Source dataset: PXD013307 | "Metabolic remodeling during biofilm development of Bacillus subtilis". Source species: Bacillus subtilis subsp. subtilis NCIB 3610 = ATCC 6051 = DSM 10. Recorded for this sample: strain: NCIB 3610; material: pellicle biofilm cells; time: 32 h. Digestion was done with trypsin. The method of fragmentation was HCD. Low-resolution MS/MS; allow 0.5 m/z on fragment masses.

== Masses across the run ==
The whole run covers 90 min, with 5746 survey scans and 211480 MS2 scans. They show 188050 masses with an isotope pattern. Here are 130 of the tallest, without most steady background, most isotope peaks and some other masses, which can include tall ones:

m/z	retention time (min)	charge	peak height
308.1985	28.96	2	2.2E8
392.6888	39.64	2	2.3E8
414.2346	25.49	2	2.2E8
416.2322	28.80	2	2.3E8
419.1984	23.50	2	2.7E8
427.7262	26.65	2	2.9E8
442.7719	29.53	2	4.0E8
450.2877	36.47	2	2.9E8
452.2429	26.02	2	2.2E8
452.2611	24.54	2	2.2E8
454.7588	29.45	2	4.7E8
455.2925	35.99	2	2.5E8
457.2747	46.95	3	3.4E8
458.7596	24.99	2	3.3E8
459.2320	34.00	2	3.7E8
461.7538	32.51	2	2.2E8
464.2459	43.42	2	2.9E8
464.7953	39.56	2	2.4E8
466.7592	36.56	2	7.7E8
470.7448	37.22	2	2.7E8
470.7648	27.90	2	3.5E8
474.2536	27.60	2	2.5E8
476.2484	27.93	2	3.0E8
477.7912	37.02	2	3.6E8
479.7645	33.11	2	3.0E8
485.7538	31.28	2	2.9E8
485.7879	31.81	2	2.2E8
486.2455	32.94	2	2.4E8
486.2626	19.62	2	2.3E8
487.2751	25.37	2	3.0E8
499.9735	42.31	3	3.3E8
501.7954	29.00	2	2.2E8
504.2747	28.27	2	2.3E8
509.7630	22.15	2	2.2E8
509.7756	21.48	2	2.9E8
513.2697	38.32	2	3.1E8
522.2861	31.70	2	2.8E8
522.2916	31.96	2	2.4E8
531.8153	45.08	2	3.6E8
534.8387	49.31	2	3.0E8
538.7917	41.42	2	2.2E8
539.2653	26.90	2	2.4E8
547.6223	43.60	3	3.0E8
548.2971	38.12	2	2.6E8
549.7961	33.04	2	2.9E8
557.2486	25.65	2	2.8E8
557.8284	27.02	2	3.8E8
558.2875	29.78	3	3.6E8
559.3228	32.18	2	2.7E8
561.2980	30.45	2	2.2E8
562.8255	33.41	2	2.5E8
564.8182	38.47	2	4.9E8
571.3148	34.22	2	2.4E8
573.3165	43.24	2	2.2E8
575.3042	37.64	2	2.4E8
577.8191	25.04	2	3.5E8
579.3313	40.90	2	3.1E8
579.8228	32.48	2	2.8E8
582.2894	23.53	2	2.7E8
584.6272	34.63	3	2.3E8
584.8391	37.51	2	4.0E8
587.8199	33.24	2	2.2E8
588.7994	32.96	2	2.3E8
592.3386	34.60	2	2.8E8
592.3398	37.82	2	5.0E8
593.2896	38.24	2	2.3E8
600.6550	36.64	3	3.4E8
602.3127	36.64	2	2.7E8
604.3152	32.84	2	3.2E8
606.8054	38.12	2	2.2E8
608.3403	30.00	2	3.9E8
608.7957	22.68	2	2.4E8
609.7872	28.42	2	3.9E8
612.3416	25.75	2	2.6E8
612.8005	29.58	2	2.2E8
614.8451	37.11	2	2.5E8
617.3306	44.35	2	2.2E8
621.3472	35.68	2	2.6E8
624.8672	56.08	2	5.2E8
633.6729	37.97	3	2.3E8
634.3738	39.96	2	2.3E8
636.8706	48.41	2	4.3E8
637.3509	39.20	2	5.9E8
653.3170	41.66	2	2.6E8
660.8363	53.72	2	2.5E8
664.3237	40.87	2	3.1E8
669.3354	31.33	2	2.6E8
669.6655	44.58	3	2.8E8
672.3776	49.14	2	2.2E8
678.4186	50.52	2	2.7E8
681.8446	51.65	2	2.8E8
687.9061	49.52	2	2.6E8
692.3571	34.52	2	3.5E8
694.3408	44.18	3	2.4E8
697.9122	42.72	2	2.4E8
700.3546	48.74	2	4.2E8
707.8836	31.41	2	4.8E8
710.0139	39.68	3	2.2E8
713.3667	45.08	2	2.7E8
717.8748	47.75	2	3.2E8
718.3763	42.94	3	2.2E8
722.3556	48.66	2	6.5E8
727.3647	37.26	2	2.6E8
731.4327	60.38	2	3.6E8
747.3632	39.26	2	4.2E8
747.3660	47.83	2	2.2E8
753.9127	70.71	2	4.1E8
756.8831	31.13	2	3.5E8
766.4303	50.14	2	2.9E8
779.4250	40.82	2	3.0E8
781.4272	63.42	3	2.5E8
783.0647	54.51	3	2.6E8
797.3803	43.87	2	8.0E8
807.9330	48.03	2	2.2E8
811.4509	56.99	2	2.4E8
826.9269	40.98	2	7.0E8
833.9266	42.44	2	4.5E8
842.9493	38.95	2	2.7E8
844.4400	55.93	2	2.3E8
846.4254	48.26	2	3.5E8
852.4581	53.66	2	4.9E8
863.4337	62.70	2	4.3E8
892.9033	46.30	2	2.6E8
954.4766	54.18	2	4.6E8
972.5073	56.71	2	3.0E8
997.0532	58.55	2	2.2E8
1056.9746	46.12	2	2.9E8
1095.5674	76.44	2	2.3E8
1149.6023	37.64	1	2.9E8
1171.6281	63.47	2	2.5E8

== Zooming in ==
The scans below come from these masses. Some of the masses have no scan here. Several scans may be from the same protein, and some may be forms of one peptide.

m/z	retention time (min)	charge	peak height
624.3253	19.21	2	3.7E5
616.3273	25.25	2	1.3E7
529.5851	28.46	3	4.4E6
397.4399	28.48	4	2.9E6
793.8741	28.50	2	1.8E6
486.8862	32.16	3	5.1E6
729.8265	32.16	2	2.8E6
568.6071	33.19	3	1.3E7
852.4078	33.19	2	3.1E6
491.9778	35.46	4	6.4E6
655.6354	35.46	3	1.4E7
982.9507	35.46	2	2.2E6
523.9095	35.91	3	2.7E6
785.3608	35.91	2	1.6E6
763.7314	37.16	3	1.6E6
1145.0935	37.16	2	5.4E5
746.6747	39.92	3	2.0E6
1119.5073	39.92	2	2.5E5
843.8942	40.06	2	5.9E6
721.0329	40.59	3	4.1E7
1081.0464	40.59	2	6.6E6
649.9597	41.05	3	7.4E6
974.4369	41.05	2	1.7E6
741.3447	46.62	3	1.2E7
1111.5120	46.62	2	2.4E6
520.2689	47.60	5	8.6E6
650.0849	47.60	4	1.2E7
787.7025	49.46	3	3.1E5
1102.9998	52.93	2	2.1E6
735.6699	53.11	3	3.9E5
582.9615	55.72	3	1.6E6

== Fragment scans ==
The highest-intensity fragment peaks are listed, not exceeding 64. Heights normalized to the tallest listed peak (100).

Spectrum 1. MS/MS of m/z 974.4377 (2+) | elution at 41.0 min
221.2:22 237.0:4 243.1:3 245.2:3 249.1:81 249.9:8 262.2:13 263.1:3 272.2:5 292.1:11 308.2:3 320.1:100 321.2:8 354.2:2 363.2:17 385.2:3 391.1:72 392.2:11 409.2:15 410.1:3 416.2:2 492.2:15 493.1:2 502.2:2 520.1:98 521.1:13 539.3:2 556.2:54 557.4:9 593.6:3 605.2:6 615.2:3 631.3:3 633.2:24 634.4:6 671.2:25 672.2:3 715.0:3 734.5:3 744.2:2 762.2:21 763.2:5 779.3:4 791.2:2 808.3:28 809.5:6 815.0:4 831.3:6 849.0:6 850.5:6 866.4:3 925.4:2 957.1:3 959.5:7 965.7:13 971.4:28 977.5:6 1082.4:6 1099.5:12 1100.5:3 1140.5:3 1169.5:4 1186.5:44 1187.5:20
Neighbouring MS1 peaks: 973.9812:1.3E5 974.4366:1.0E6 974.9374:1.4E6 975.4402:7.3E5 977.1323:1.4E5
Proposed peptide: [Gln->pyro-Glu]-QHAAELESQYHDFFSR
Chance of being right: 0.99
Source protein: Uncharacterized protein YisT (yisT, O07939)
Interpreted peaks: a2 (221.2), b2 (249.1), y2 (262.2), a3 (292.1), b3 (320.1), a4 (363.2), b4 (391.1), y3 (409.2), y3 M+1 (410.1), a5 (492.2), b5-H2O (502.2), b5 (520.1), b5 M+1 (521.1), y4-NH3 (539.3), y4 (556.2), y4 M+1 (557.4), b6-H2O (615.2), b6 (633.2), b6 M+1 (634.4), y5 (671.2), y5 M+1 (672.2), y11^2 (715.0), b7-H2O (744.2), b7 (762.2), b7 M+1 (763.2), y12^2 (779.3), y6-NH3 (791.2), y6 (808.3), y6 M+1 (809.5), y13^2 (815.0), b8-H2O (831.3), y14^2 (850.5), b9-H2O (959.5), precursor-H2O^2 (965.7), y7 (971.4), b9 (977.5), y8-NH3 (1082.4), y8 (1099.5), y8 M+1 (1100.5), b10 (1140.5), y9-NH3 (1169.5), y9 (1186.5), y9 M+1 (1187.5)

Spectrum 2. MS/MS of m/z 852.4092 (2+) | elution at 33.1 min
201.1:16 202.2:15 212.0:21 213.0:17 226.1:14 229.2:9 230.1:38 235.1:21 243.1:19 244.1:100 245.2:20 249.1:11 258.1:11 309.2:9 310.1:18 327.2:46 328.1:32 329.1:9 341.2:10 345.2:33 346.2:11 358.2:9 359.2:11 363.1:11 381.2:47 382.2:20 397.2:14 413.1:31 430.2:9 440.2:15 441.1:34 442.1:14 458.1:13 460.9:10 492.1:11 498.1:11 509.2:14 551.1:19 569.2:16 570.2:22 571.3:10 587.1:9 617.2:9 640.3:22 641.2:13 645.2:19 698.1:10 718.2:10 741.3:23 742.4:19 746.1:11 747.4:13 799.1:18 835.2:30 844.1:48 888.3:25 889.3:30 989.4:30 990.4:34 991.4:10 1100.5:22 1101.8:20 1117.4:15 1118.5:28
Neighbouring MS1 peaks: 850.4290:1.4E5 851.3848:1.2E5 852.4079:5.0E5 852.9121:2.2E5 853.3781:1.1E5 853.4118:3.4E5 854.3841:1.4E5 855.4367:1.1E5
Proposed peptide: QTDLEQTFTMQHPK
Chance of being right: 0.99
Source protein: Uncharacterized protein YisT (yisT, O07939)
Interpreted peaks: b2-H2O (212.0), y2-H2O (226.1), b2 (230.1), y2 (244.1), b3 (345.2), y3-H2O (363.1), y3 (381.2), a4 (430.2), b4-H2O (440.2), b4-NH3 (441.1), b4-NH3 M+1 (442.1), b4 (458.1), y4 (509.2), b5-H2O (569.2), b5-NH3 (570.2), b5-NH3 M+1 (571.3), b5 (587.1), y5 (640.3), y6 (741.3), y7 (888.3), y8 (989.4), y9-NH3 (1100.5), y9 (1117.4)

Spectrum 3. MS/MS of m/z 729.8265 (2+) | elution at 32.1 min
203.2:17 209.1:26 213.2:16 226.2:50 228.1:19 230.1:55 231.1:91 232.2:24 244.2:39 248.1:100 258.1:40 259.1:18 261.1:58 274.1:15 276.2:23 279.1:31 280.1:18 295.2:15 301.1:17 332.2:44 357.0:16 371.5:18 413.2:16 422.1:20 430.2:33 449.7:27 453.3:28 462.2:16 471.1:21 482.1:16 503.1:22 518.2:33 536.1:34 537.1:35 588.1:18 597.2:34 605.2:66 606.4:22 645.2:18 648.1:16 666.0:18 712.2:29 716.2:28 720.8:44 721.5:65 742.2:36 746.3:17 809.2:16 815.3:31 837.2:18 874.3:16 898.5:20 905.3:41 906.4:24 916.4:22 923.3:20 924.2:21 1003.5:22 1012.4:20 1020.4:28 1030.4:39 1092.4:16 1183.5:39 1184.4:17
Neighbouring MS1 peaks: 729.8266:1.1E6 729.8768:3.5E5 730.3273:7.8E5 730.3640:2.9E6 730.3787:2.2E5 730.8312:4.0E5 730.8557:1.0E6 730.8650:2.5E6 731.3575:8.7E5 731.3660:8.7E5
Proposed peptide: QFYDYHSWANK
Chance of being right: 0.99
Source protein: Uncharacterized protein YisT (yisT, O07939)
Interpreted peaks: a2 (248.1), b2-H2O (258.1), y2 (261.1), b2 (276.2), y3 (332.2), b3-NH3 (422.1), y7^2 (453.3), y4 (518.2), b4-H2O (536.1), b4-NH3 (537.1), y5 (605.2), y5 M+1 (606.4), y10^2 (666.0), precursor-H2O^2 (720.8), y6 (742.2), b6-NH3 (837.2), y7 (905.3), y7 M+1 (906.4), b7-H2O (923.3), b7-NH3 (924.2), y8 (1020.4), y9 (1183.5), y9 M+1 (1184.4)

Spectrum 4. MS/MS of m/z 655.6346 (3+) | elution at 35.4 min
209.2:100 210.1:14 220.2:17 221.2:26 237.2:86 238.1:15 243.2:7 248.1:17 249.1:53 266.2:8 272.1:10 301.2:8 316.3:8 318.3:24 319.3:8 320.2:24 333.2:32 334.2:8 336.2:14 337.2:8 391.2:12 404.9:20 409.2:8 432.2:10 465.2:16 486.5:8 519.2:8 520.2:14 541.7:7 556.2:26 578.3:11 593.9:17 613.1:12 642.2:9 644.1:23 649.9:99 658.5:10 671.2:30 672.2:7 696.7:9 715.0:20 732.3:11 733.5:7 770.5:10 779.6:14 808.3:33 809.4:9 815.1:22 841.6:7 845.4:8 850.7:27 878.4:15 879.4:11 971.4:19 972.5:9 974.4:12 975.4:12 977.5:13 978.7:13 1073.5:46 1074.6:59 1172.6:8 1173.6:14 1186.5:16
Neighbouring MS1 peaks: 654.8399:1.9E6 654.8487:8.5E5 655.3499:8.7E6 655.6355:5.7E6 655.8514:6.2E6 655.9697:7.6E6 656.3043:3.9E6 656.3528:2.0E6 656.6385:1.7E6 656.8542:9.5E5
Compared with scan 1, this peptide measures about 17.02 Da heavier. Shared peaks include that scan's y5, y6, y7, y9, y11^2, y12^2, y13^2 and y14^2. Moved by the same mass: scan 1's b2 to 266.2.
Proposed peptide: QHAAELESQYHDFFSR
Chance of being right: 0.99
Source protein: Uncharacterized protein YisT (yisT, O07939)
Interpreted peaks: b2-H2O (248.1), b2-NH3 (249.1), b2 (266.2), y5^2 (336.2), y3-H2O or b4-NH3 (391.2), y6^2 (404.9), y3 (409.2), b5-H2O (519.2), b5-NH3 or y12^3 (520.2), y4 (556.2), y9^2 (593.9), y15^3 (613.1), precursor-H2O^3 (649.9), y10^2 (658.5), y5 (671.2), y5 M+1 (672.2), y11^2 (715.0), y12^2 (779.6), y6 (808.3), y6 M+1 (809.4), y13^2 (815.1), y14-H2O^2 (841.6), y14^2 (850.7), y7 (971.4), y7 M+1 (972.5), y9 (1186.5)

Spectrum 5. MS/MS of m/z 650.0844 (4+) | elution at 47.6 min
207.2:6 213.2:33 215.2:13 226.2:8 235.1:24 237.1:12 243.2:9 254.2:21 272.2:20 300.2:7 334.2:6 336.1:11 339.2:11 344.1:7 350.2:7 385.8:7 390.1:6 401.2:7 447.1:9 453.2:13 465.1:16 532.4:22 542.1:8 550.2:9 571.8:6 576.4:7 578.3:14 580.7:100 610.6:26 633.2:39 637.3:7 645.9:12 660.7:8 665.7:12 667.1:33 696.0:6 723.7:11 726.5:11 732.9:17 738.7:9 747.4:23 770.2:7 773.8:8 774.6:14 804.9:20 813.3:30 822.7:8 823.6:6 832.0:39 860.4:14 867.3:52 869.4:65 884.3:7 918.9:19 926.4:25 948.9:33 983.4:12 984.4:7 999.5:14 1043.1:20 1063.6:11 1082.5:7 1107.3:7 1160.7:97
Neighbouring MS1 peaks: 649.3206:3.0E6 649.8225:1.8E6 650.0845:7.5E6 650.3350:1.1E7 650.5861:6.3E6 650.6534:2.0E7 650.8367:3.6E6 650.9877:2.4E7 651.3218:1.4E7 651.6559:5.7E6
Proposed peptide: LGTLESTYADTILHVVNHGTYHR
Chance of being right: 0.99
Source protein: Uncharacterized protein YisT (yisT, O07939)
Interpreted peaks: b3-H2O (254.2), b3 (272.2), y6^2 (385.8), y9^2 (542.1), y4 (576.4), y10^2 (610.6), y5 or b12^2 (633.2), precursor-H2O^4 (645.9), y11^2 (667.1), y12^2 (723.7), y19^3 (738.7), y13^2 (773.8), y15^2 (867.3), y7 (884.3), y16^2 (948.9), y8 or b18^2 (983.4), y9 (1082.5), y19^2 (1107.3)

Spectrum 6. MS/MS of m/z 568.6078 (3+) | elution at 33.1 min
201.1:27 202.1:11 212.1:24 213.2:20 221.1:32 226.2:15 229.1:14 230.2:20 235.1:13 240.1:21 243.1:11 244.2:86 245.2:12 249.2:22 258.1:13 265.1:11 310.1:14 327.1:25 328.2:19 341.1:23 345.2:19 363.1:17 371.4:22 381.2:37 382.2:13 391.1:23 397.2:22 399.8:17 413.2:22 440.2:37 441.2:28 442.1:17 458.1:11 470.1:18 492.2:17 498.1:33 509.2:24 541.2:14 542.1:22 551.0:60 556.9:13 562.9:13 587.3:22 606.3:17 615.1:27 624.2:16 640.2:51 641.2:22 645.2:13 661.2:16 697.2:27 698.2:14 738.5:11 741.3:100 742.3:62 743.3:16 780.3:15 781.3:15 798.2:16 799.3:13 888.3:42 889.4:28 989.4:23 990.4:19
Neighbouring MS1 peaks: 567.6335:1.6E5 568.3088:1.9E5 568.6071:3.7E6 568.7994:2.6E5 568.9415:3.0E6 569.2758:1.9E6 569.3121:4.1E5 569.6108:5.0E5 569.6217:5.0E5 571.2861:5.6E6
The same neutral mass as scan 2, in a different charge state and at about the same time. Recurring here: scan 2's b4, y2, y3, y4, y5, y6, y7 and y8.
Proposed peptide: QTDLEQTFTMQHPK
Chance of being right: 0.99
Source protein: Uncharacterized protein YisT (yisT, O07939)
Interpreted peaks: y2 (244.2), y3-H2O (363.1), y3 (381.2), y3 M+1 (382.2), b7-H2O^2 (399.8), b4-H2O (440.2), b4 (458.1), y4-NH3 or y12^3 (492.2), y4 (509.2), y10^2 (624.2), y5 (640.2), y5 M+1 (641.2), b6-H2O (697.2), y6 (741.3), y6 M+1 (742.3), b7-H2O (798.2), y7 (888.3), y7 M+1 (889.4), y8 (989.4)

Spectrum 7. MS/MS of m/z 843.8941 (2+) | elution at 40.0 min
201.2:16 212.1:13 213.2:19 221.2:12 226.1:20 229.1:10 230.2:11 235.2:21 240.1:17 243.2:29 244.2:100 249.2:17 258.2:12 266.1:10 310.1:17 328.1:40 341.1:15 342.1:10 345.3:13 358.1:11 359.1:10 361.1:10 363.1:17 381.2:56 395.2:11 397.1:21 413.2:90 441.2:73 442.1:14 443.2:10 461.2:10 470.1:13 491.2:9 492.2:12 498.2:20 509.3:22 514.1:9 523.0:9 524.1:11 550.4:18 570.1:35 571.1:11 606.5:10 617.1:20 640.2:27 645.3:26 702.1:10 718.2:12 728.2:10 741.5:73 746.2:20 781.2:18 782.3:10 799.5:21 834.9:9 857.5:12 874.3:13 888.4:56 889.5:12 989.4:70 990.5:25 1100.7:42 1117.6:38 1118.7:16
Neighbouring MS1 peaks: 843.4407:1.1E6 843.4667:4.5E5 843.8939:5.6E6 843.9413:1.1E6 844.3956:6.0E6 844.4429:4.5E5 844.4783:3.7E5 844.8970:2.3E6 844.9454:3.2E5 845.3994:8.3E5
Compared with scan 6, this peptide measures about 17.03 Da lighter. The peaks in common include scan 6's y2, y3, y4, y5, y6, y7 and y8. Moved by the same mass: that scan's b4 to 441.2.
Proposed peptide: [Gln->pyro-Glu]-QTDLEQTFTMQHPK
Chance of being right: 0.99
Source protein: Uncharacterized protein YisT (yisT, O07939)
Interpreted peaks: b2 (213.2), y2-H2O (226.1), y2 (244.2), b3-H2O (310.1), b3 (328.1), y3 (381.2), a4 (413.2), b4 (441.2), b4 M+1 (442.1), y4-H2O (491.2), y4 (509.3), b5 (570.1), b5 M+1 (571.1), y5 (640.2), y6 (741.5), precursor-H2O^2 (834.9), y7 (888.4), y7 M+1 (889.5), y8 (989.4), y8 M+1 (990.5), y9 (1117.6), y9 M+1 (1118.7)

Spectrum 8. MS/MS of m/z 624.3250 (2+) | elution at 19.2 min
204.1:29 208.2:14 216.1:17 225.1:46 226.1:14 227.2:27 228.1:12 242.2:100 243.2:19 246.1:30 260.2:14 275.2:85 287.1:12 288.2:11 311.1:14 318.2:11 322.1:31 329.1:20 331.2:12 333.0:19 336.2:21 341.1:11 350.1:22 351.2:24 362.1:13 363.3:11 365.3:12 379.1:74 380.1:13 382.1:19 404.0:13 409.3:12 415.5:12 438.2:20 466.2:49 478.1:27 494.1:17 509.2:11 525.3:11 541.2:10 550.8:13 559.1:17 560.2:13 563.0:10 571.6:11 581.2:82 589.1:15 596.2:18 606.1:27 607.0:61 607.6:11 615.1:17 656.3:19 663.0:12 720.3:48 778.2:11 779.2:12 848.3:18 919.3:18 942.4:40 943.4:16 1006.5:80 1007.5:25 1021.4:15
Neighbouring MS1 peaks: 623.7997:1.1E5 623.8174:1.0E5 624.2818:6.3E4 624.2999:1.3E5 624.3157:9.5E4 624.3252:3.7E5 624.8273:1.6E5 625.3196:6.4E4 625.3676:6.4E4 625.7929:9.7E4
Proposed peptide: LQSAQGNM[Oxidation]AAIK
Chance of being right: 0.99
Source protein: Uncharacterized protein YisT (yisT, O07939)
Interpreted peaks: b2-NH3 (225.1), b2 (242.2), y2 (260.2), b3-H2O (311.1), b3 (329.1), y3 (331.2), b4-H2O (382.1), precursor-H2O^2 (615.1), y7 (720.3), y8 (848.3), y9 (919.3), y10 (1006.5), y10 M+1 (1007.5)

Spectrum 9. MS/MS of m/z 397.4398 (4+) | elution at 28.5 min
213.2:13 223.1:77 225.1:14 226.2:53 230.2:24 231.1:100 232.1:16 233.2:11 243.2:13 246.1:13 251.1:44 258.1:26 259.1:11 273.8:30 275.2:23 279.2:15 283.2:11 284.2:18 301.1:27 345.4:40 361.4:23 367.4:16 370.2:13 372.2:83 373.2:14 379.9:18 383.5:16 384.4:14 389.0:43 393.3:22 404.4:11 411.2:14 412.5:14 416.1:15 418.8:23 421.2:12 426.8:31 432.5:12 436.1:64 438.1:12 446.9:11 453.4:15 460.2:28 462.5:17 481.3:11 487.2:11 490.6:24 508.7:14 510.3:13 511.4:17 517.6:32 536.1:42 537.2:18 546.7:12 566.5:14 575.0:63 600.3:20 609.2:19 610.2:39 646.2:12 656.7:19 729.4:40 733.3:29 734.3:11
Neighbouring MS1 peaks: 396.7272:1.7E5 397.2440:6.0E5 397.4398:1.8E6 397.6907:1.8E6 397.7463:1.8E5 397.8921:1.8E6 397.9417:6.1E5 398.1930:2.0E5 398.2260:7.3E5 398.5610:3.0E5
Relative to scan 3, this peptide measures about 128.09 Da heavier. Shifted by that mass, divided by the ion's charge: scan 3's y2 to 389.0 (y3 here), y3 to 460.2 (y4 here), y4 to 646.2 (y5 here), y5 to 733.3 (y6 here), y7^2 to 517.6 (y8^2 here).
Proposed peptide: QFYDYHSWANKK
Chance of being right: 0.99
Source protein: Uncharacterized protein YisT (yisT, O07939)
Interpreted peaks: y2-NH3 or b2-H2O (258.1), y2 (275.2), y8^3 (345.4), y6^2 (367.4), y3 (389.0), y7^2 (436.1), y4 (460.2), y8^2 (517.6), b4-H2O (536.1), b4-H2O M+1 (537.2), y9^2 (575.0), y5 (646.2), b10^2 or y10^2 (656.7), y6 (733.3), y6 M+1 (734.3)

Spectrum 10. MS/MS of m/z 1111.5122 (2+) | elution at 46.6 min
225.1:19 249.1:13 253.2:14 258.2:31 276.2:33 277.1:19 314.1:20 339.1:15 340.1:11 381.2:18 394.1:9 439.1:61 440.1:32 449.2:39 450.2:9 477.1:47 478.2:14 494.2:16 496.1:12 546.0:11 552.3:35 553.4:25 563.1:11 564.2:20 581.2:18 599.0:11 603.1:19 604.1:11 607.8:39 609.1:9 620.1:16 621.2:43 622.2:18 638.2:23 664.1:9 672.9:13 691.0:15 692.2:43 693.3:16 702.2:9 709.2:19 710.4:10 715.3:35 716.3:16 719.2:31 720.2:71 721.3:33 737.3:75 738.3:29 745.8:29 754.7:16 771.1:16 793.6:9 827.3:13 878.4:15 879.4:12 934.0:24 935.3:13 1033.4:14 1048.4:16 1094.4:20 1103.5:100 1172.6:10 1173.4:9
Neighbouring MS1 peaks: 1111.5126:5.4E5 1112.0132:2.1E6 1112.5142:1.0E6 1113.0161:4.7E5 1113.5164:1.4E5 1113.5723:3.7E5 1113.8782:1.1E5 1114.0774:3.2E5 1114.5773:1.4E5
Proposed peptide: QLDHSGVPTDYMYYLYEK
Chance of being right: 0.99
Source protein: Uncharacterized protein YisT (yisT, O07939)
Interpreted peaks: b2-NH3 (225.1), y2 (276.2), b3-H2O (339.1), y3 (439.1), b4-NH3 (477.1), b4-NH3 M+1 (478.2), b4 (494.2), y4 (552.3), b5-H2O (563.1), b5-NH3 (564.2), b5 (581.2), b6-H2O (620.1), b6-NH3 (621.2), b6-NH3 M+1 (622.2), b6 (638.2), b12^2 (672.9), a7 (709.2), y5 (715.3), y5 M+1 (716.3), b7-H2O (719.2), b7-NH3 (720.2), b7-NH3 M+1 (721.3), b7 (737.3), b7 M+1 (738.3), y6 (878.4), b9 (935.3), b10-NH3 (1033.4), precursor-NH3^2 (1103.5), y8 (1172.6), y8 M+1 (1173.4)

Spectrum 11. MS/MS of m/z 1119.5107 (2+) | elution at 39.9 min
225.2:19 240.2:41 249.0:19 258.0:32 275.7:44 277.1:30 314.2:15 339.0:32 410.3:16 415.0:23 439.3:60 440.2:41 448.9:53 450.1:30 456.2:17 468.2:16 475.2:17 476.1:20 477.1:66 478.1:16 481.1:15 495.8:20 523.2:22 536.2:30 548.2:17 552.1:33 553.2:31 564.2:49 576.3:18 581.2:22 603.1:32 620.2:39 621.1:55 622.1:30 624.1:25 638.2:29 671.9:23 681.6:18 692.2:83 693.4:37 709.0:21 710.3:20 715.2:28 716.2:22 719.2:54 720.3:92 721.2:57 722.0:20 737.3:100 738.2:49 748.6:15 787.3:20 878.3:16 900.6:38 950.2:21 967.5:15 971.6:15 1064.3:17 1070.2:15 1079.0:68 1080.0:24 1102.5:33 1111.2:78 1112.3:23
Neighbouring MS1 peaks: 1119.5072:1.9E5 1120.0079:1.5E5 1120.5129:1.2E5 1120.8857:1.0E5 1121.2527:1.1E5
Relative to scan 10, the neutral mass is about 16.00 Da heavier. Shared peaks include that scan's b5, b6, b7, y3, y4, y5 and y6.
Proposed peptide: QLDHSGVPTDYM[Oxidation]YYLYEK
Chance of being right: 0.99
Source protein: Uncharacterized protein YisT (yisT, O07939)
Interpreted peaks: b2-NH3 (225.2), b3-H2O (339.0), y3 (439.3), b4-H2O (476.1), b4-NH3 (477.1), b4-NH3 M+1 (478.1), y4 (552.1), b5-NH3 (564.2), b5 (581.2), b6-H2O (620.2), b6-NH3 (621.1), b6-NH3 M+1 (622.1), b6 (638.2), y5 (715.2), b7-H2O (719.2), b7-NH3 (720.3), b7 (737.3), b7 M+1 (738.2), y6 (878.3)

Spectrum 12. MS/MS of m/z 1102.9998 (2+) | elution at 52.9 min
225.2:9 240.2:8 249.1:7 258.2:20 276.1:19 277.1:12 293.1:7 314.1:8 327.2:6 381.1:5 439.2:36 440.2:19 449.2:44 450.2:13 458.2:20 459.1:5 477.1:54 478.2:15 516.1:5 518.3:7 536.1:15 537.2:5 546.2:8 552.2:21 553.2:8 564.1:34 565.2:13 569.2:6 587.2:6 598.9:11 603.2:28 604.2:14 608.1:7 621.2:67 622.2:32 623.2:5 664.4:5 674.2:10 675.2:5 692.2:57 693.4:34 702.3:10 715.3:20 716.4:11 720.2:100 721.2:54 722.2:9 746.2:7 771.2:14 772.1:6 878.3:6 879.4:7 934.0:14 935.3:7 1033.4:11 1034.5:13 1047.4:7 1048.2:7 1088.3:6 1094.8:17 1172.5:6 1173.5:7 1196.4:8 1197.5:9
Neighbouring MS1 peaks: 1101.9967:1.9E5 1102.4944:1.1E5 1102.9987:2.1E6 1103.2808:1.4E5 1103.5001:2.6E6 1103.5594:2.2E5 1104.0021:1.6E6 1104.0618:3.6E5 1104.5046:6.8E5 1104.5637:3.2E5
Compared with scan 10, this peptide measures about 17.02 Da lighter. Recurring here: that scan's y2, y3, y4, y5, y6 and y8. Moved by the same mass: that scan's b4 to 477.1, b5 to 564.1, b6 to 621.2, b7 to 720.2.
Proposed peptide: [Gln->pyro-Glu]-QLDHSGVPTDYMYYLYEK
Chance of being right: 0.99
Source protein: Uncharacterized protein YisT (yisT, O07939)
Interpreted peaks: b2 (225.2), y2-H2O (258.2), y2 (276.1), y3 (439.2), a4 (449.2), b4 (477.1), b4 M+1 (478.2), a5 (536.1), b5-H2O (546.2), y4 (552.2), y4 M+1 (553.2), b5 (564.1), b5 M+1 (565.2), b11^2 (598.9), b6-H2O (603.2), b6 (621.2), b6 M+1 (622.2), a7 (692.2), b7-H2O (702.3), y5 (715.3), y5 M+1 (716.4), b7 (720.2), b7 M+1 (721.2), y6 (878.3), b10 (1033.4), y17^2 (1047.4), y8 (1172.5), b11 (1196.4)

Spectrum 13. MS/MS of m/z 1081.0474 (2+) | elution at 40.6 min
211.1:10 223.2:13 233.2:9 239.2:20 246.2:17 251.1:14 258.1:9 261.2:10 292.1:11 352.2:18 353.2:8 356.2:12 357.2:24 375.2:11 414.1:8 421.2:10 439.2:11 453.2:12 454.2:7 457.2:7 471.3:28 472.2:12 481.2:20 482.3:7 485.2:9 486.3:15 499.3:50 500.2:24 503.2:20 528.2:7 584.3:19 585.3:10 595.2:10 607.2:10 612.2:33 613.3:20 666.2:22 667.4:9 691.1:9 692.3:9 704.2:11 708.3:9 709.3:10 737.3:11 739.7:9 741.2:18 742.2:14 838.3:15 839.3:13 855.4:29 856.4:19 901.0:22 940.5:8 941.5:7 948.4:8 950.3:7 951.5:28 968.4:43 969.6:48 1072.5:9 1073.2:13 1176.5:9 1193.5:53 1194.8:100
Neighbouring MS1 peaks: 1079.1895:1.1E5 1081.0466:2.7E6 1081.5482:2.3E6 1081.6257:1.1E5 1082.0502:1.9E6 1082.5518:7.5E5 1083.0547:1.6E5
Proposed peptide: IFTHIENLPEETAYQEVK
Chance of being right: 0.99
Source protein: Uncharacterized protein YisT (yisT, O07939)
Interpreted peaks: y2 (246.2), b2 (261.2), y3 (375.2), a4 (471.3), b4-H2O (481.2), b4-H2O M+1 (482.3), y4-H2O (485.2), b4 (499.3), y4 (503.2), a5 (584.3), b5 (612.2), y5 (666.2), y6 (737.3), b6 (741.2), y7 or b7-NH3 (838.3), b7 (855.4), b7 M+1 (856.4), a8 (940.5), b8 (968.4), b10-H2O or y10-NH3 (1176.5), y10 (1193.5)

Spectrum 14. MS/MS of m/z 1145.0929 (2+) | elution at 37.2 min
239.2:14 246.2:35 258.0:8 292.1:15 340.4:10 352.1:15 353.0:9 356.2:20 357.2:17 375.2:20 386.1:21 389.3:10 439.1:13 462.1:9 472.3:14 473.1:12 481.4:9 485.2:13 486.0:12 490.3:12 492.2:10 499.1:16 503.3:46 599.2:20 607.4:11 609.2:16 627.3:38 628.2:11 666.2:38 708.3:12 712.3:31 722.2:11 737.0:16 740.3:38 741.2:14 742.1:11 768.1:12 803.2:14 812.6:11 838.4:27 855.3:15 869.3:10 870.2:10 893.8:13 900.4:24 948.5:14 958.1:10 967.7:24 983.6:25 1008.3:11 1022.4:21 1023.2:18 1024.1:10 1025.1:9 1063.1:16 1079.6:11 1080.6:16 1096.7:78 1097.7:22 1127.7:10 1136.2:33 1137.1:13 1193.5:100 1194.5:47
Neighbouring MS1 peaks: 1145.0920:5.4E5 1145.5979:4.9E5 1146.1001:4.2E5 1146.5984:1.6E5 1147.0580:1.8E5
Compared with scan 13, this peptide measures about 128.09 Da heavier. Recurring here: scan 13's y2, y3, y4, y5 and y10. Shifted by that mass: that scan's b2 to 389.3 (b3 here), b4 to 627.3 (b5 here), b5 to 740.3 (b6 here), b6 to 869.3 (b7 here), b7 to 983.6 (b8 here).
Proposed peptide: KIFTHIENLPEETAYQEVK
Chance of being right: 0.99
Source protein: Uncharacterized protein YisT (yisT, O07939)
Interpreted peaks: y2 (246.2), y3 (375.2), b3 (389.3), b4-H2O (472.3), b4 (490.3), y4 (503.3), b5-H2O (609.2), b5 (627.3), b5 M+1 (628.2), y5 (666.2), b6 (740.3), b6 M+1 (741.2), y7 (838.4), b7 (869.3), y15^2 (900.4), b8 (983.6), b9-NH3 or y9-NH3 (1079.6), y9 or b9 (1096.7), precursor-H2O^2 (1136.2), y10 (1193.5), y10 M+1 (1194.5)

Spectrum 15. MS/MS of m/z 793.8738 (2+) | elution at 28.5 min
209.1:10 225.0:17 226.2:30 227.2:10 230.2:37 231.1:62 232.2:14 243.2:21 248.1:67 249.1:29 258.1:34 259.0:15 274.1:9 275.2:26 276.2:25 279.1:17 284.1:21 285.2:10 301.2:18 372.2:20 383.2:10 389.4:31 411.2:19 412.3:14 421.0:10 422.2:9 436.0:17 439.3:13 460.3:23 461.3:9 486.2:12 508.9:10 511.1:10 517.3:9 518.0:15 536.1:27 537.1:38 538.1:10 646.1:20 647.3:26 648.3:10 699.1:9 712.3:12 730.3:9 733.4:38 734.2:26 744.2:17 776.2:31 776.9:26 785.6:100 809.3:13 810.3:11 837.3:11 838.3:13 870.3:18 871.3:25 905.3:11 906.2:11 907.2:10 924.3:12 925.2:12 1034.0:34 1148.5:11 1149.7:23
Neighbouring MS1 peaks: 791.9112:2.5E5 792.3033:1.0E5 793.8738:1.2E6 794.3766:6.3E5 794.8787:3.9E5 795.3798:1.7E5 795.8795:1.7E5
The same neutral mass as scan 9, at another charge and at about the same time. Shared peaks include scan 9's y2, y3, y4, y6, y7^2 and y8^2.
Proposed peptide: QFYDYHSWANKK
Chance of being right: 0.99
Source protein: Uncharacterized protein YisT (yisT, O07939)
Interpreted peaks: a2 (248.1), b2-H2O (258.1), y2 (275.2), y3-NH3 (372.2), y3 (389.4), a3 (411.2), y7^2 (436.0), b3 (439.3), y4 (460.3), y4 M+1 (461.3), y8^2 (517.3), b4-H2O (536.1), b4-NH3 (537.1), b4-NH3 M+1 (538.1), b5-H2O (699.1), y6 (733.4), b6-NH3 (837.3), y7 (870.3), b7-NH3 (924.3), y9 (1148.5)

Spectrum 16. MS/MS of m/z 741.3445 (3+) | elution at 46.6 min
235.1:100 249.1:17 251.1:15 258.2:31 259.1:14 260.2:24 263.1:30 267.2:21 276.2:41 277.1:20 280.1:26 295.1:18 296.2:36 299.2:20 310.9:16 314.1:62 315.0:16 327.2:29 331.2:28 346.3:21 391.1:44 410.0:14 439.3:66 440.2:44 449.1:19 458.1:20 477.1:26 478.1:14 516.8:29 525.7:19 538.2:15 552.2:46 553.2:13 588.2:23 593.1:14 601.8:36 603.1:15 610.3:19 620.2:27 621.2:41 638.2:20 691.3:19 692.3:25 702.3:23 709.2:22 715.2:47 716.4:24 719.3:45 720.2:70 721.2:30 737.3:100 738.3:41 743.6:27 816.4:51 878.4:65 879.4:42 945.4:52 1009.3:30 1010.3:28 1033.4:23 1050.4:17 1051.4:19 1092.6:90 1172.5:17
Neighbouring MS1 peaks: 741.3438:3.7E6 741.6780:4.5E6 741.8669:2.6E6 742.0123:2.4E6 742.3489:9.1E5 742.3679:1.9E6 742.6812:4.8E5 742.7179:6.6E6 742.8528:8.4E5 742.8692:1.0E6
Same neutral mass as scan 10, in a different charge state and at about the same time. The peaks in common include scan 10's b6, b7, y2, y3, y4, y5, y6 and y8.
Proposed peptide: QLDHSGVPTDYMYYLYEK
Chance of being right: 0.99
Source protein: Uncharacterized protein YisT (yisT, O07939)
Interpreted peaks: y2 (276.2), y3 (439.3), b4-NH3 (477.1), b10-H2O^2 (516.8), b10^2 (525.7), y4 (552.2), y4 M+1 (553.2), b6-H2O (620.2), b6 (638.2), y5 (715.2), y5 M+1 (716.4), b7-H2O (719.3), b7 (737.3), b7 M+1 (738.3), y11^2 (743.6), y6 (878.4), y6 M+1 (879.4), y7 (1009.3), b10 (1050.4), y8 (1172.5)

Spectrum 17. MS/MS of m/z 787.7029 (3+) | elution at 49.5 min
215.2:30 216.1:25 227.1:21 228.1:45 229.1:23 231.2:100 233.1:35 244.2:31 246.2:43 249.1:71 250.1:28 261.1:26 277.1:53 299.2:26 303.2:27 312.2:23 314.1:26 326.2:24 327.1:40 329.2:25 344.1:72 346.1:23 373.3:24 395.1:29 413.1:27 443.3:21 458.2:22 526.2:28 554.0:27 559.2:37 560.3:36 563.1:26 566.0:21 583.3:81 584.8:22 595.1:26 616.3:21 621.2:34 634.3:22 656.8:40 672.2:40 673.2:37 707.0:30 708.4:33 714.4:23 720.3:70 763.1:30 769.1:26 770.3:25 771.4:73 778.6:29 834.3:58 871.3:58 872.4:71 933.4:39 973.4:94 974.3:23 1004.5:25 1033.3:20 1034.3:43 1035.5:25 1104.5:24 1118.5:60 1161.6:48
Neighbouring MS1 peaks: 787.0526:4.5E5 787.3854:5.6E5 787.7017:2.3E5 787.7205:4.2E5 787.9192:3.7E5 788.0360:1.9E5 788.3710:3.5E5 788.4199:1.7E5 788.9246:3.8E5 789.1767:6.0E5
Against scan 12, this peptide measures about 156.10 Da heavier. Shared peaks include that scan's b6, b7 and b10. Moved by the same mass: scan 12's y3 to 595.1 (y4 here), y4 to 708.4 (y5 here), y5 to 871.3 (y6 here), y6 to 1034.3 (y7 here).
Proposed peptide: [Gln->pyro-Glu]-QLDHSGVPTDYMYYLYEKR
Chance of being right: 0.85
Source protein: Uncharacterized protein YisT (yisT, O07939)
Interpreted peaks: y2 (303.2), y8^2 (583.3), y4 (595.1), b6 (621.2), y5 (708.4), b7 (720.3), y6 (871.3), b10 (1033.3), y7 (1034.3)

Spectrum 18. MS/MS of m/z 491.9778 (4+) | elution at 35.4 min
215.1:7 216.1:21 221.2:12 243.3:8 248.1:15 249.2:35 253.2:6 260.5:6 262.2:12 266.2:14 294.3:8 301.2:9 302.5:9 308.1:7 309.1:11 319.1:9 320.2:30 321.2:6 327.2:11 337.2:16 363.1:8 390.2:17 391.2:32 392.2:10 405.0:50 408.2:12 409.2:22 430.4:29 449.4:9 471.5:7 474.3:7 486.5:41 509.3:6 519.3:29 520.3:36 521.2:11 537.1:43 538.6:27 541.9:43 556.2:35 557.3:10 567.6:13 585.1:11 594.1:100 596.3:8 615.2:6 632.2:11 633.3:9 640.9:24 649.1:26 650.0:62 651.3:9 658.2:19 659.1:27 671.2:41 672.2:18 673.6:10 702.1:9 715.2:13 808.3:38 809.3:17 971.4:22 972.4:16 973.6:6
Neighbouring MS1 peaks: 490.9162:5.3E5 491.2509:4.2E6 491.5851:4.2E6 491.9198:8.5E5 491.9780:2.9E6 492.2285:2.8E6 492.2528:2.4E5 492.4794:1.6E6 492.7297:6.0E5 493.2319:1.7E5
The same neutral mass as scan 4, in a different charge state and at about the same time. Shared peaks include that scan's b2, y3, y4, y5, y6, y7, y9^2 and y10^2.
Proposed peptide: QHAAELESQYHDFFSR
Chance of being right: 0.99
Source protein: Uncharacterized protein YisT (yisT, O07939)
Interpreted peaks: b2-H2O (248.1), y2 (262.2), b2 (266.2), a3 (309.1), b3-H2O (319.1), b3 (337.2), y3-H2O or b4-NH3 (391.2), b4 (408.2), y3 (409.2), a5 (509.3), b5 (537.1), y4 (556.2), y4 M+1 (557.3), y9^2 (594.1), b6-H2O (632.2), y10^2 (658.2), y5 (671.2), y5 M+1 (672.2), y6 (808.3), y6 M+1 (809.3), y7 (971.4), y7 M+1 (972.4)

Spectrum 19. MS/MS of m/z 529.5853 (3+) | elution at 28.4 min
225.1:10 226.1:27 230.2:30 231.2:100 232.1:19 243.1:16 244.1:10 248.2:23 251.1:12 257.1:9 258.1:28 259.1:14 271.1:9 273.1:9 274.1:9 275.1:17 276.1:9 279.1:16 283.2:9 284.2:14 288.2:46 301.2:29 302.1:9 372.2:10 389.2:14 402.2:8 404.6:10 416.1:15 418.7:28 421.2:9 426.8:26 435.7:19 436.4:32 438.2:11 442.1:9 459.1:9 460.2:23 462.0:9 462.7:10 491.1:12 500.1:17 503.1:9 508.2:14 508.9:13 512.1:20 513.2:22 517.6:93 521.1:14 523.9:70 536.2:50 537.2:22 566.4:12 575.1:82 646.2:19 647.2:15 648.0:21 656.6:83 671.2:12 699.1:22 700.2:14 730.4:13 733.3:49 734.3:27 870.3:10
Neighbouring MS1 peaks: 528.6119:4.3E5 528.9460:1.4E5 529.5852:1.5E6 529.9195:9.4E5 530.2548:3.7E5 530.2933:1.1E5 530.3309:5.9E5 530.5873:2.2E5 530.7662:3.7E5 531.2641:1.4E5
The same neutral mass as scan 15, in a different charge state and at about the same time. The peaks in common include that scan's y2, y3, y4, y6, y7, y7^2 and y8^2.
Proposed peptide: QFYDYHSWANKK
Chance of being right: 0.99
Source protein: Uncharacterized protein YisT (yisT, O07939)
Interpreted peaks: y2-H2O (257.1), b2-H2O or y2-NH3 (258.1), y2 (275.1), y3 (389.2), b3-H2O (421.2), y7^2 (435.7), y4 (460.2), y8^2 (517.6), precursor-H2O^3 (523.9), b4-H2O (536.2), b4-H2O M+1 (537.2), y9^2 (575.1), y5 (646.2), b10^2 or y10^2 (656.6), y6 (733.3), y6 M+1 (734.3), y7 (870.3)

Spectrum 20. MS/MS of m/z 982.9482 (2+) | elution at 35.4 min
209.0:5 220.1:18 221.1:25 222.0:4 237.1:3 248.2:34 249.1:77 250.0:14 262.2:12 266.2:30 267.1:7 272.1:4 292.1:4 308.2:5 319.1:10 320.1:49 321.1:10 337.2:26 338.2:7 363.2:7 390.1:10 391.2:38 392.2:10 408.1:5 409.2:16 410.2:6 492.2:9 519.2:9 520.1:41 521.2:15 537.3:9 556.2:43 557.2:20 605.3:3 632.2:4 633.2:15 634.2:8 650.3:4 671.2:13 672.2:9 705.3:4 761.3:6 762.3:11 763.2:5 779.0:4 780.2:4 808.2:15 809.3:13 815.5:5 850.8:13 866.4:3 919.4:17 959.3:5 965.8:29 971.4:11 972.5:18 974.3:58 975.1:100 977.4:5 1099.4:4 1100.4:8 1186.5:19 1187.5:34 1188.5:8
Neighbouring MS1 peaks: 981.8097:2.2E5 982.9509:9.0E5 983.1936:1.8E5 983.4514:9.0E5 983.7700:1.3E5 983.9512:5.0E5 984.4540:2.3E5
Same neutral mass as scan 4, at another charge and at about the same time. Recurring here: scan 4's b2, y3, y4, y5, y6, y7 and y9.
Proposed peptide: QHAAELESQYHDFFSR
Chance of being right: 0.99
Source protein: Uncharacterized protein YisT (yisT, O07939)
Interpreted peaks: b2-H2O (248.2), b2-NH3 (249.1), y2 (262.2), b2 (266.2), b3-H2O (319.1), b3-NH3 (320.1), b3 (337.2), b4-H2O (390.1), b4-NH3 or y3-H2O (391.2), b4 (408.1), y3 (409.2), y3 M+1 (410.2), b5-H2O (519.2), b5-NH3 (520.1), b5-NH3 M+1 (521.2), b5 (537.3), y4 (556.2), y4 M+1 (557.2), b6-H2O (632.2), b6-NH3 (633.2), b6-NH3 M+1 (634.2), b6 (650.3), y5 (671.2), b7-H2O (761.3), b7-NH3 (762.3), b7-NH3 M+1 (763.2), y6 (808.2), b8 (866.4), y7 (971.4), precursor-H2O^2 (974.3), b9-NH3 (977.4), y8 (1099.4), y9 (1186.5)

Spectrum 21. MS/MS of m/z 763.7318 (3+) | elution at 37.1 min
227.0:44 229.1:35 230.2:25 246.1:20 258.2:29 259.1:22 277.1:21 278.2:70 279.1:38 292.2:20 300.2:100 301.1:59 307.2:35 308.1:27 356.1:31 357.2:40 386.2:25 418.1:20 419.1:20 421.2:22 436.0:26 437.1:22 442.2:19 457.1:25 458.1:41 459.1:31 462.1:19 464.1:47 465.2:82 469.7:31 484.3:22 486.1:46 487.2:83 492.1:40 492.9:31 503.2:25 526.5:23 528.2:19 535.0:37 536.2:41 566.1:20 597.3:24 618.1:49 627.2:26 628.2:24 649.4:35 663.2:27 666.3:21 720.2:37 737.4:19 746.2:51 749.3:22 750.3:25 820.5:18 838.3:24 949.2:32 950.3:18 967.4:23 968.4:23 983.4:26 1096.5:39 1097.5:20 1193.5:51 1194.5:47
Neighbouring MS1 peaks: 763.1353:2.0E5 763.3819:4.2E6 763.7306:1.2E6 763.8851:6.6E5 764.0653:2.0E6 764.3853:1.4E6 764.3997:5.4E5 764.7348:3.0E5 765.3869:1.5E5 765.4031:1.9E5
The same neutral mass as scan 14, in a different charge state and at about the same time. The peaks in common include that scan's b5, b8, y2, y4, y5 and y7.
Proposed peptide: KIFTHIENLPEETAYQEVK
Chance of being right: 0.99
Source protein: Uncharacterized protein YisT (yisT, O07939)
Interpreted peaks: y2 (246.1), y8^2 (484.3), b8^2 (492.1), y4 (503.2), y10^2 or b10^2 (597.3), b5 (627.2), y5 (666.3), y6 (737.4), y7 (838.3), y8 (967.4), b8 (983.4), y9 or b9 (1096.5), y10 or b10 (1193.5)

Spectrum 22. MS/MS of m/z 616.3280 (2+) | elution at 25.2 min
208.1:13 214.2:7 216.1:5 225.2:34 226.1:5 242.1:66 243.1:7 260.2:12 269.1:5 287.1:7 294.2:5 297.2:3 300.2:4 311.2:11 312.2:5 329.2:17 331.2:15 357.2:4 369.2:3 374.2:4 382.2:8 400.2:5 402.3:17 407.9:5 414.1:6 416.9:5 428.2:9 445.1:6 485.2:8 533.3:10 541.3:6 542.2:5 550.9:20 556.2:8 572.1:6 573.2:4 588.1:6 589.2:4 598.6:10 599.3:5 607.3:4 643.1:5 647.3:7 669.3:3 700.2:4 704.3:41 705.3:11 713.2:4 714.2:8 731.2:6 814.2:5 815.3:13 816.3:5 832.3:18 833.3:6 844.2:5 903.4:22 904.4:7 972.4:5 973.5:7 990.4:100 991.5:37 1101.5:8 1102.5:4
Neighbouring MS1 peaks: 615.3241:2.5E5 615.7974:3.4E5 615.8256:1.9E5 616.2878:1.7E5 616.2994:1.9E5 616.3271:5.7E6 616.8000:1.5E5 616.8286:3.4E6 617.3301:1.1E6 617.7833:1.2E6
Relative to scan 8, the neutral mass is about 15.99 Da lighter. Shared peaks include that scan's b2, b3, y2 and y3. Shifted by that mass: scan 8's y7 to 704.3, y8 to 832.3, y9 to 903.4, y10 to 990.4.
Proposed peptide: LQSAQGNMAAIK
Chance of being right: 0.99
Source protein: Uncharacterized protein YisT (yisT, O07939)
Interpreted peaks: a2 (214.2), b2-NH3 (225.2), b2 (242.1), y2 (260.2), b3-H2O (311.2), b3 (329.2), y3 (331.2), b4-H2O (382.2), b4 (400.2), y4 (402.3), y5 (533.3), y11-H2O^2 (550.9), precursor-H2O^2 (607.3), y6 (647.3), y7 (704.3), y7 M+1 (705.3), y8-NH3 (815.3), y8-NH3 M+1 (816.3), y8 (832.3), y8 M+1 (833.3), y9 (903.4), y9 M+1 (904.4), b10 (972.4), y10-NH3 (973.5), y10 (990.4), y10 M+1 (991.5), y11-NH3 (1101.5), y11-NH3 M+1 (1102.5)

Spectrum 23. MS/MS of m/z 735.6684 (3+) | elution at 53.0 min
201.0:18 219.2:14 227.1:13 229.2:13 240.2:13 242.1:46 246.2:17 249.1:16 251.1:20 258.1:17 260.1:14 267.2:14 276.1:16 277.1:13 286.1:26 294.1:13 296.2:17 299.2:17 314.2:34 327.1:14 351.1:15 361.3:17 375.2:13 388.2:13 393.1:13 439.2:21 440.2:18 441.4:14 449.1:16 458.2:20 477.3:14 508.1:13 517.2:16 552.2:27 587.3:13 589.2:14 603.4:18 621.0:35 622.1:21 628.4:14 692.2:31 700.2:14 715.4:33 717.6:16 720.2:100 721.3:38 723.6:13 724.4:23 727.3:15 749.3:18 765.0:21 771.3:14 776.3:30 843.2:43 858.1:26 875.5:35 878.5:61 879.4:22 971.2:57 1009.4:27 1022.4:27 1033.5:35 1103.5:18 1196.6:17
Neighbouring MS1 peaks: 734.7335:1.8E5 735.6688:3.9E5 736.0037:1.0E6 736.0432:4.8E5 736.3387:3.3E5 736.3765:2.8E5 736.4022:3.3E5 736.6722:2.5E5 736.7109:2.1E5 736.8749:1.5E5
The same neutral mass as scan 12, at another charge and at about the same time. Shared peaks include that scan's b7, b10, b11, y2, y3, y4, y5 and y6.
Proposed peptide: [Gln->pyro-Glu]-QLDHSGVPTDYMYYLYEK
Chance of being right: 0.99
Source protein: Uncharacterized protein YisT (yisT, O07939)
Interpreted peaks: y2-H2O (258.1), y2 (276.1), y3 (439.2), b4 (477.3), b10^2 (517.2), y4 (552.2), y5 (715.4), b7 (720.2), b7 M+1 (721.3), y6 (878.5), y6 M+1 (879.4), y7 (1009.4), b10 (1033.5), b11 (1196.6)

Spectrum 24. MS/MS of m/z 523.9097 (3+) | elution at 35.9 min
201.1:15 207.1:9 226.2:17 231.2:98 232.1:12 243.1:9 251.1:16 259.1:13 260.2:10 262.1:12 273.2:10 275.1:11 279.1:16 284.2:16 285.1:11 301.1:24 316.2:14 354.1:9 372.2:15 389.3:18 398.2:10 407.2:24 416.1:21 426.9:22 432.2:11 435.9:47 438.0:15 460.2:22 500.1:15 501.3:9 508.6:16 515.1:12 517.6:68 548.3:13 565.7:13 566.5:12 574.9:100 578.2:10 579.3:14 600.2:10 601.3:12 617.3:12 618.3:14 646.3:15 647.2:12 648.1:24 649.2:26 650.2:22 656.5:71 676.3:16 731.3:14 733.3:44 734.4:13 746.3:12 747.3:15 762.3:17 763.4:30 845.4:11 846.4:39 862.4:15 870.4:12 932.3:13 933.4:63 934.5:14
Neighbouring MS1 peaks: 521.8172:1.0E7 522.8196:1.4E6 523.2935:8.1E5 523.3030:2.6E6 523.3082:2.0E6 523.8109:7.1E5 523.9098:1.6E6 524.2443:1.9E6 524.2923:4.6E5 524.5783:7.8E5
Compared with scan 9, this peptide measures about 17.02 Da lighter. Shared peaks include that scan's y2, y3, y4, y5, y6, y7^2, y8^2 and y9^2.
Proposed peptide: [Gln->pyro-Glu]-QFYDYHSWANKK
Chance of being right: 0.99
Source protein: Uncharacterized protein YisT (yisT, O07939)
Interpreted peaks: a2 (231.2), b2 (259.1), y2 (275.1), y3-NH3 (372.2), y3 (389.3), y7^2 (435.9), y4 (460.2), y8^2 (517.6), y9^2 (574.9), y5 (646.3), y10^2 (656.5), y6 (733.3), y6 M+1 (734.4), y7 (870.4)

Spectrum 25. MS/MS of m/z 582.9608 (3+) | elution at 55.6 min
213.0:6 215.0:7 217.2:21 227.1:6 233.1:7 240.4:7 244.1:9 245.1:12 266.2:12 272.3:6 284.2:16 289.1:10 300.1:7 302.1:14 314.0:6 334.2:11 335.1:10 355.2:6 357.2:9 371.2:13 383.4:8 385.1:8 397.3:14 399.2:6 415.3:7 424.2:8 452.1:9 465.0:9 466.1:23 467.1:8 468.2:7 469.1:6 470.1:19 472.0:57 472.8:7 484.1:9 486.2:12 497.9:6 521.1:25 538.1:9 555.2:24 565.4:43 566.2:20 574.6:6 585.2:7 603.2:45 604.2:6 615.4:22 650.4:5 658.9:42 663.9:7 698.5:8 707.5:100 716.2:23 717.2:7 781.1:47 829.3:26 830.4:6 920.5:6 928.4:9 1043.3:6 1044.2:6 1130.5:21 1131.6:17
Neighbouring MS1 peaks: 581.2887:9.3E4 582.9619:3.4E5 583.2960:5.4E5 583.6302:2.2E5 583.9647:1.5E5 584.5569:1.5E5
Proposed peptide: SVFPSVSDVLLHMC[Carbamidomethyl]R
Chance of being right: 0.99
Source protein: Uncharacterized protein YisT (yisT, O07939)
Interpreted peaks: y4^2 (302.1), b3 (334.2), y2 (335.1), y6^2 (415.3), y7^2 (465.0), y3 (466.1), y3 M+1 (467.1), y12^3 (472.0), y13^3 (521.1), y9^2 (565.4), y4-H2O (585.2), y4 (603.2), y4 M+1 (604.2), y10^2 (615.4), y11^2 (658.9), y12^2 (707.5), y5 (716.2), y5 M+1 (717.2), y13^2 (781.1), y6 (829.3), y7 (928.4), y8 (1043.3), y9 (1130.5), y9 M+1 (1131.6)

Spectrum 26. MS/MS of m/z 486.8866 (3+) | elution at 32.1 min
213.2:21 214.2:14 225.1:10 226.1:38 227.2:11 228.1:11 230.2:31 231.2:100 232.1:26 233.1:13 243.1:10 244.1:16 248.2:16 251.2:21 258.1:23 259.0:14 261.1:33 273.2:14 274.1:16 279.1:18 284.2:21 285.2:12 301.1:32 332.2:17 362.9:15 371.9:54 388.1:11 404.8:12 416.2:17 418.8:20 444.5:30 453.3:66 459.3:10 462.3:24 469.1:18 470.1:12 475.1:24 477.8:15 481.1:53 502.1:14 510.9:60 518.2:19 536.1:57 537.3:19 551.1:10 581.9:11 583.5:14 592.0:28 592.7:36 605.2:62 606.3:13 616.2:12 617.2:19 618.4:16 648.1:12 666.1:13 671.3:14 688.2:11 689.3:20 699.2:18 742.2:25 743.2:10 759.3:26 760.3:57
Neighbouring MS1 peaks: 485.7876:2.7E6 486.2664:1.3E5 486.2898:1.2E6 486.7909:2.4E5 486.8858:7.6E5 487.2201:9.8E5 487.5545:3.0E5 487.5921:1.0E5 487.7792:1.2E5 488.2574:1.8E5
The same neutral mass as scan 3, at another charge and at about the same time. The peaks in common include that scan's y2, y3, y4, y5, y6, y7^2 and y10^2.
Proposed peptide: QFYDYHSWANK
Chance of being right: 0.99
Source protein: Uncharacterized protein YisT (yisT, O07939)
Interpreted peaks: a2 or y6^3 (248.2), b2-H2O (258.1), y2 (261.1), y3 (332.2), y6^2 (371.9), y7^2 (453.3), precursor-H2O^3 (481.1), y8^2 (510.9), y4 (518.2), b4-H2O (536.1), b4-H2O M+1 (537.3), y9^2 (592.7), y5 (605.2), y5 M+1 (606.3), y10^2 (666.1), y6 (742.2), y6 M+1 (743.2)

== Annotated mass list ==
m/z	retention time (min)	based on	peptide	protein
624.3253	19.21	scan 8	LQSAQGNM[Oxidation]AAIK	yisT
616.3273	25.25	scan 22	LQSAQGNMAAIK	yisT
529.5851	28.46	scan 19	QFYDYHSWANKK	yisT
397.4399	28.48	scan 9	QFYDYHSWANKK	yisT
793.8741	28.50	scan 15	QFYDYHSWANKK	yisT
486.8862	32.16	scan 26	QFYDYHSWANK	yisT
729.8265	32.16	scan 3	QFYDYHSWANK	yisT
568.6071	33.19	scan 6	QTDLEQTFTMQHPK	yisT
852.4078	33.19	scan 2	QTDLEQTFTMQHPK	yisT
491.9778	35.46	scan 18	QHAAELESQYHDFFSR	yisT
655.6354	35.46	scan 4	QHAAELESQYHDFFSR	yisT
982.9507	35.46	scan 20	QHAAELESQYHDFFSR	yisT
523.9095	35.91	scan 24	[Gln->pyro-Glu]-QFYDYHSWANKK	yisT
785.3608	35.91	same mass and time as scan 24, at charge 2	[Gln->pyro-Glu]-QFYDYHSWANKK	yisT
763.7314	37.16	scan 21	KIFTHIENLPEETAYQEVK	yisT
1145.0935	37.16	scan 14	KIFTHIENLPEETAYQEVK	yisT
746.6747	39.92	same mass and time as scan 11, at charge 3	QLDHSGVPTDYM[Oxidation]YYLYEK	yisT
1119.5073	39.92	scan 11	QLDHSGVPTDYM[Oxidation]YYLYEK	yisT
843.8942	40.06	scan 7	[Gln->pyro-Glu]-QTDLEQTFTMQHPK	yisT
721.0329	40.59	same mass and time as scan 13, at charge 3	IFTHIENLPEETAYQEVK	yisT
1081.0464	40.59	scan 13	IFTHIENLPEETAYQEVK	yisT
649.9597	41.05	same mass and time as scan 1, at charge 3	[Gln->pyro-Glu]-QHAAELESQYHDFFSR	yisT
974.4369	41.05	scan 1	[Gln->pyro-Glu]-QHAAELESQYHDFFSR	yisT
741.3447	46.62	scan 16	QLDHSGVPTDYMYYLYEK	yisT
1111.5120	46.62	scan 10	QLDHSGVPTDYMYYLYEK	yisT
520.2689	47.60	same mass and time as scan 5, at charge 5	LGTLESTYADTILHVVNHGTYHR	yisT
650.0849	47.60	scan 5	LGTLESTYADTILHVVNHGTYHR	yisT
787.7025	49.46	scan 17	[Gln->pyro-Glu]-QLDHSGVPTDYMYYLYEKR	yisT
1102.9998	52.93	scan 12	[Gln->pyro-Glu]-QLDHSGVPTDYMYYLYEK	yisT
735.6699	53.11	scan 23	[Gln->pyro-Glu]-QLDHSGVPTDYMYYLYEK	yisT
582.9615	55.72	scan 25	SVFPSVSDVLLHMC[Carbamidomethyl]R	yisT

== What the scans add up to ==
- Scans 1, 2, 3, 4, 5, 6, 7, 8, 9, 10, 11, 12, 13, 14, 15, 16, 17, 18, 19, 20, 21, 22, 23, 24, 25 and 26: 11 peptides of Uncharacterized protein YisT (yisT, O07939). These scans cover residues 6-50, 74-138 and 147-165 of its 169 residues.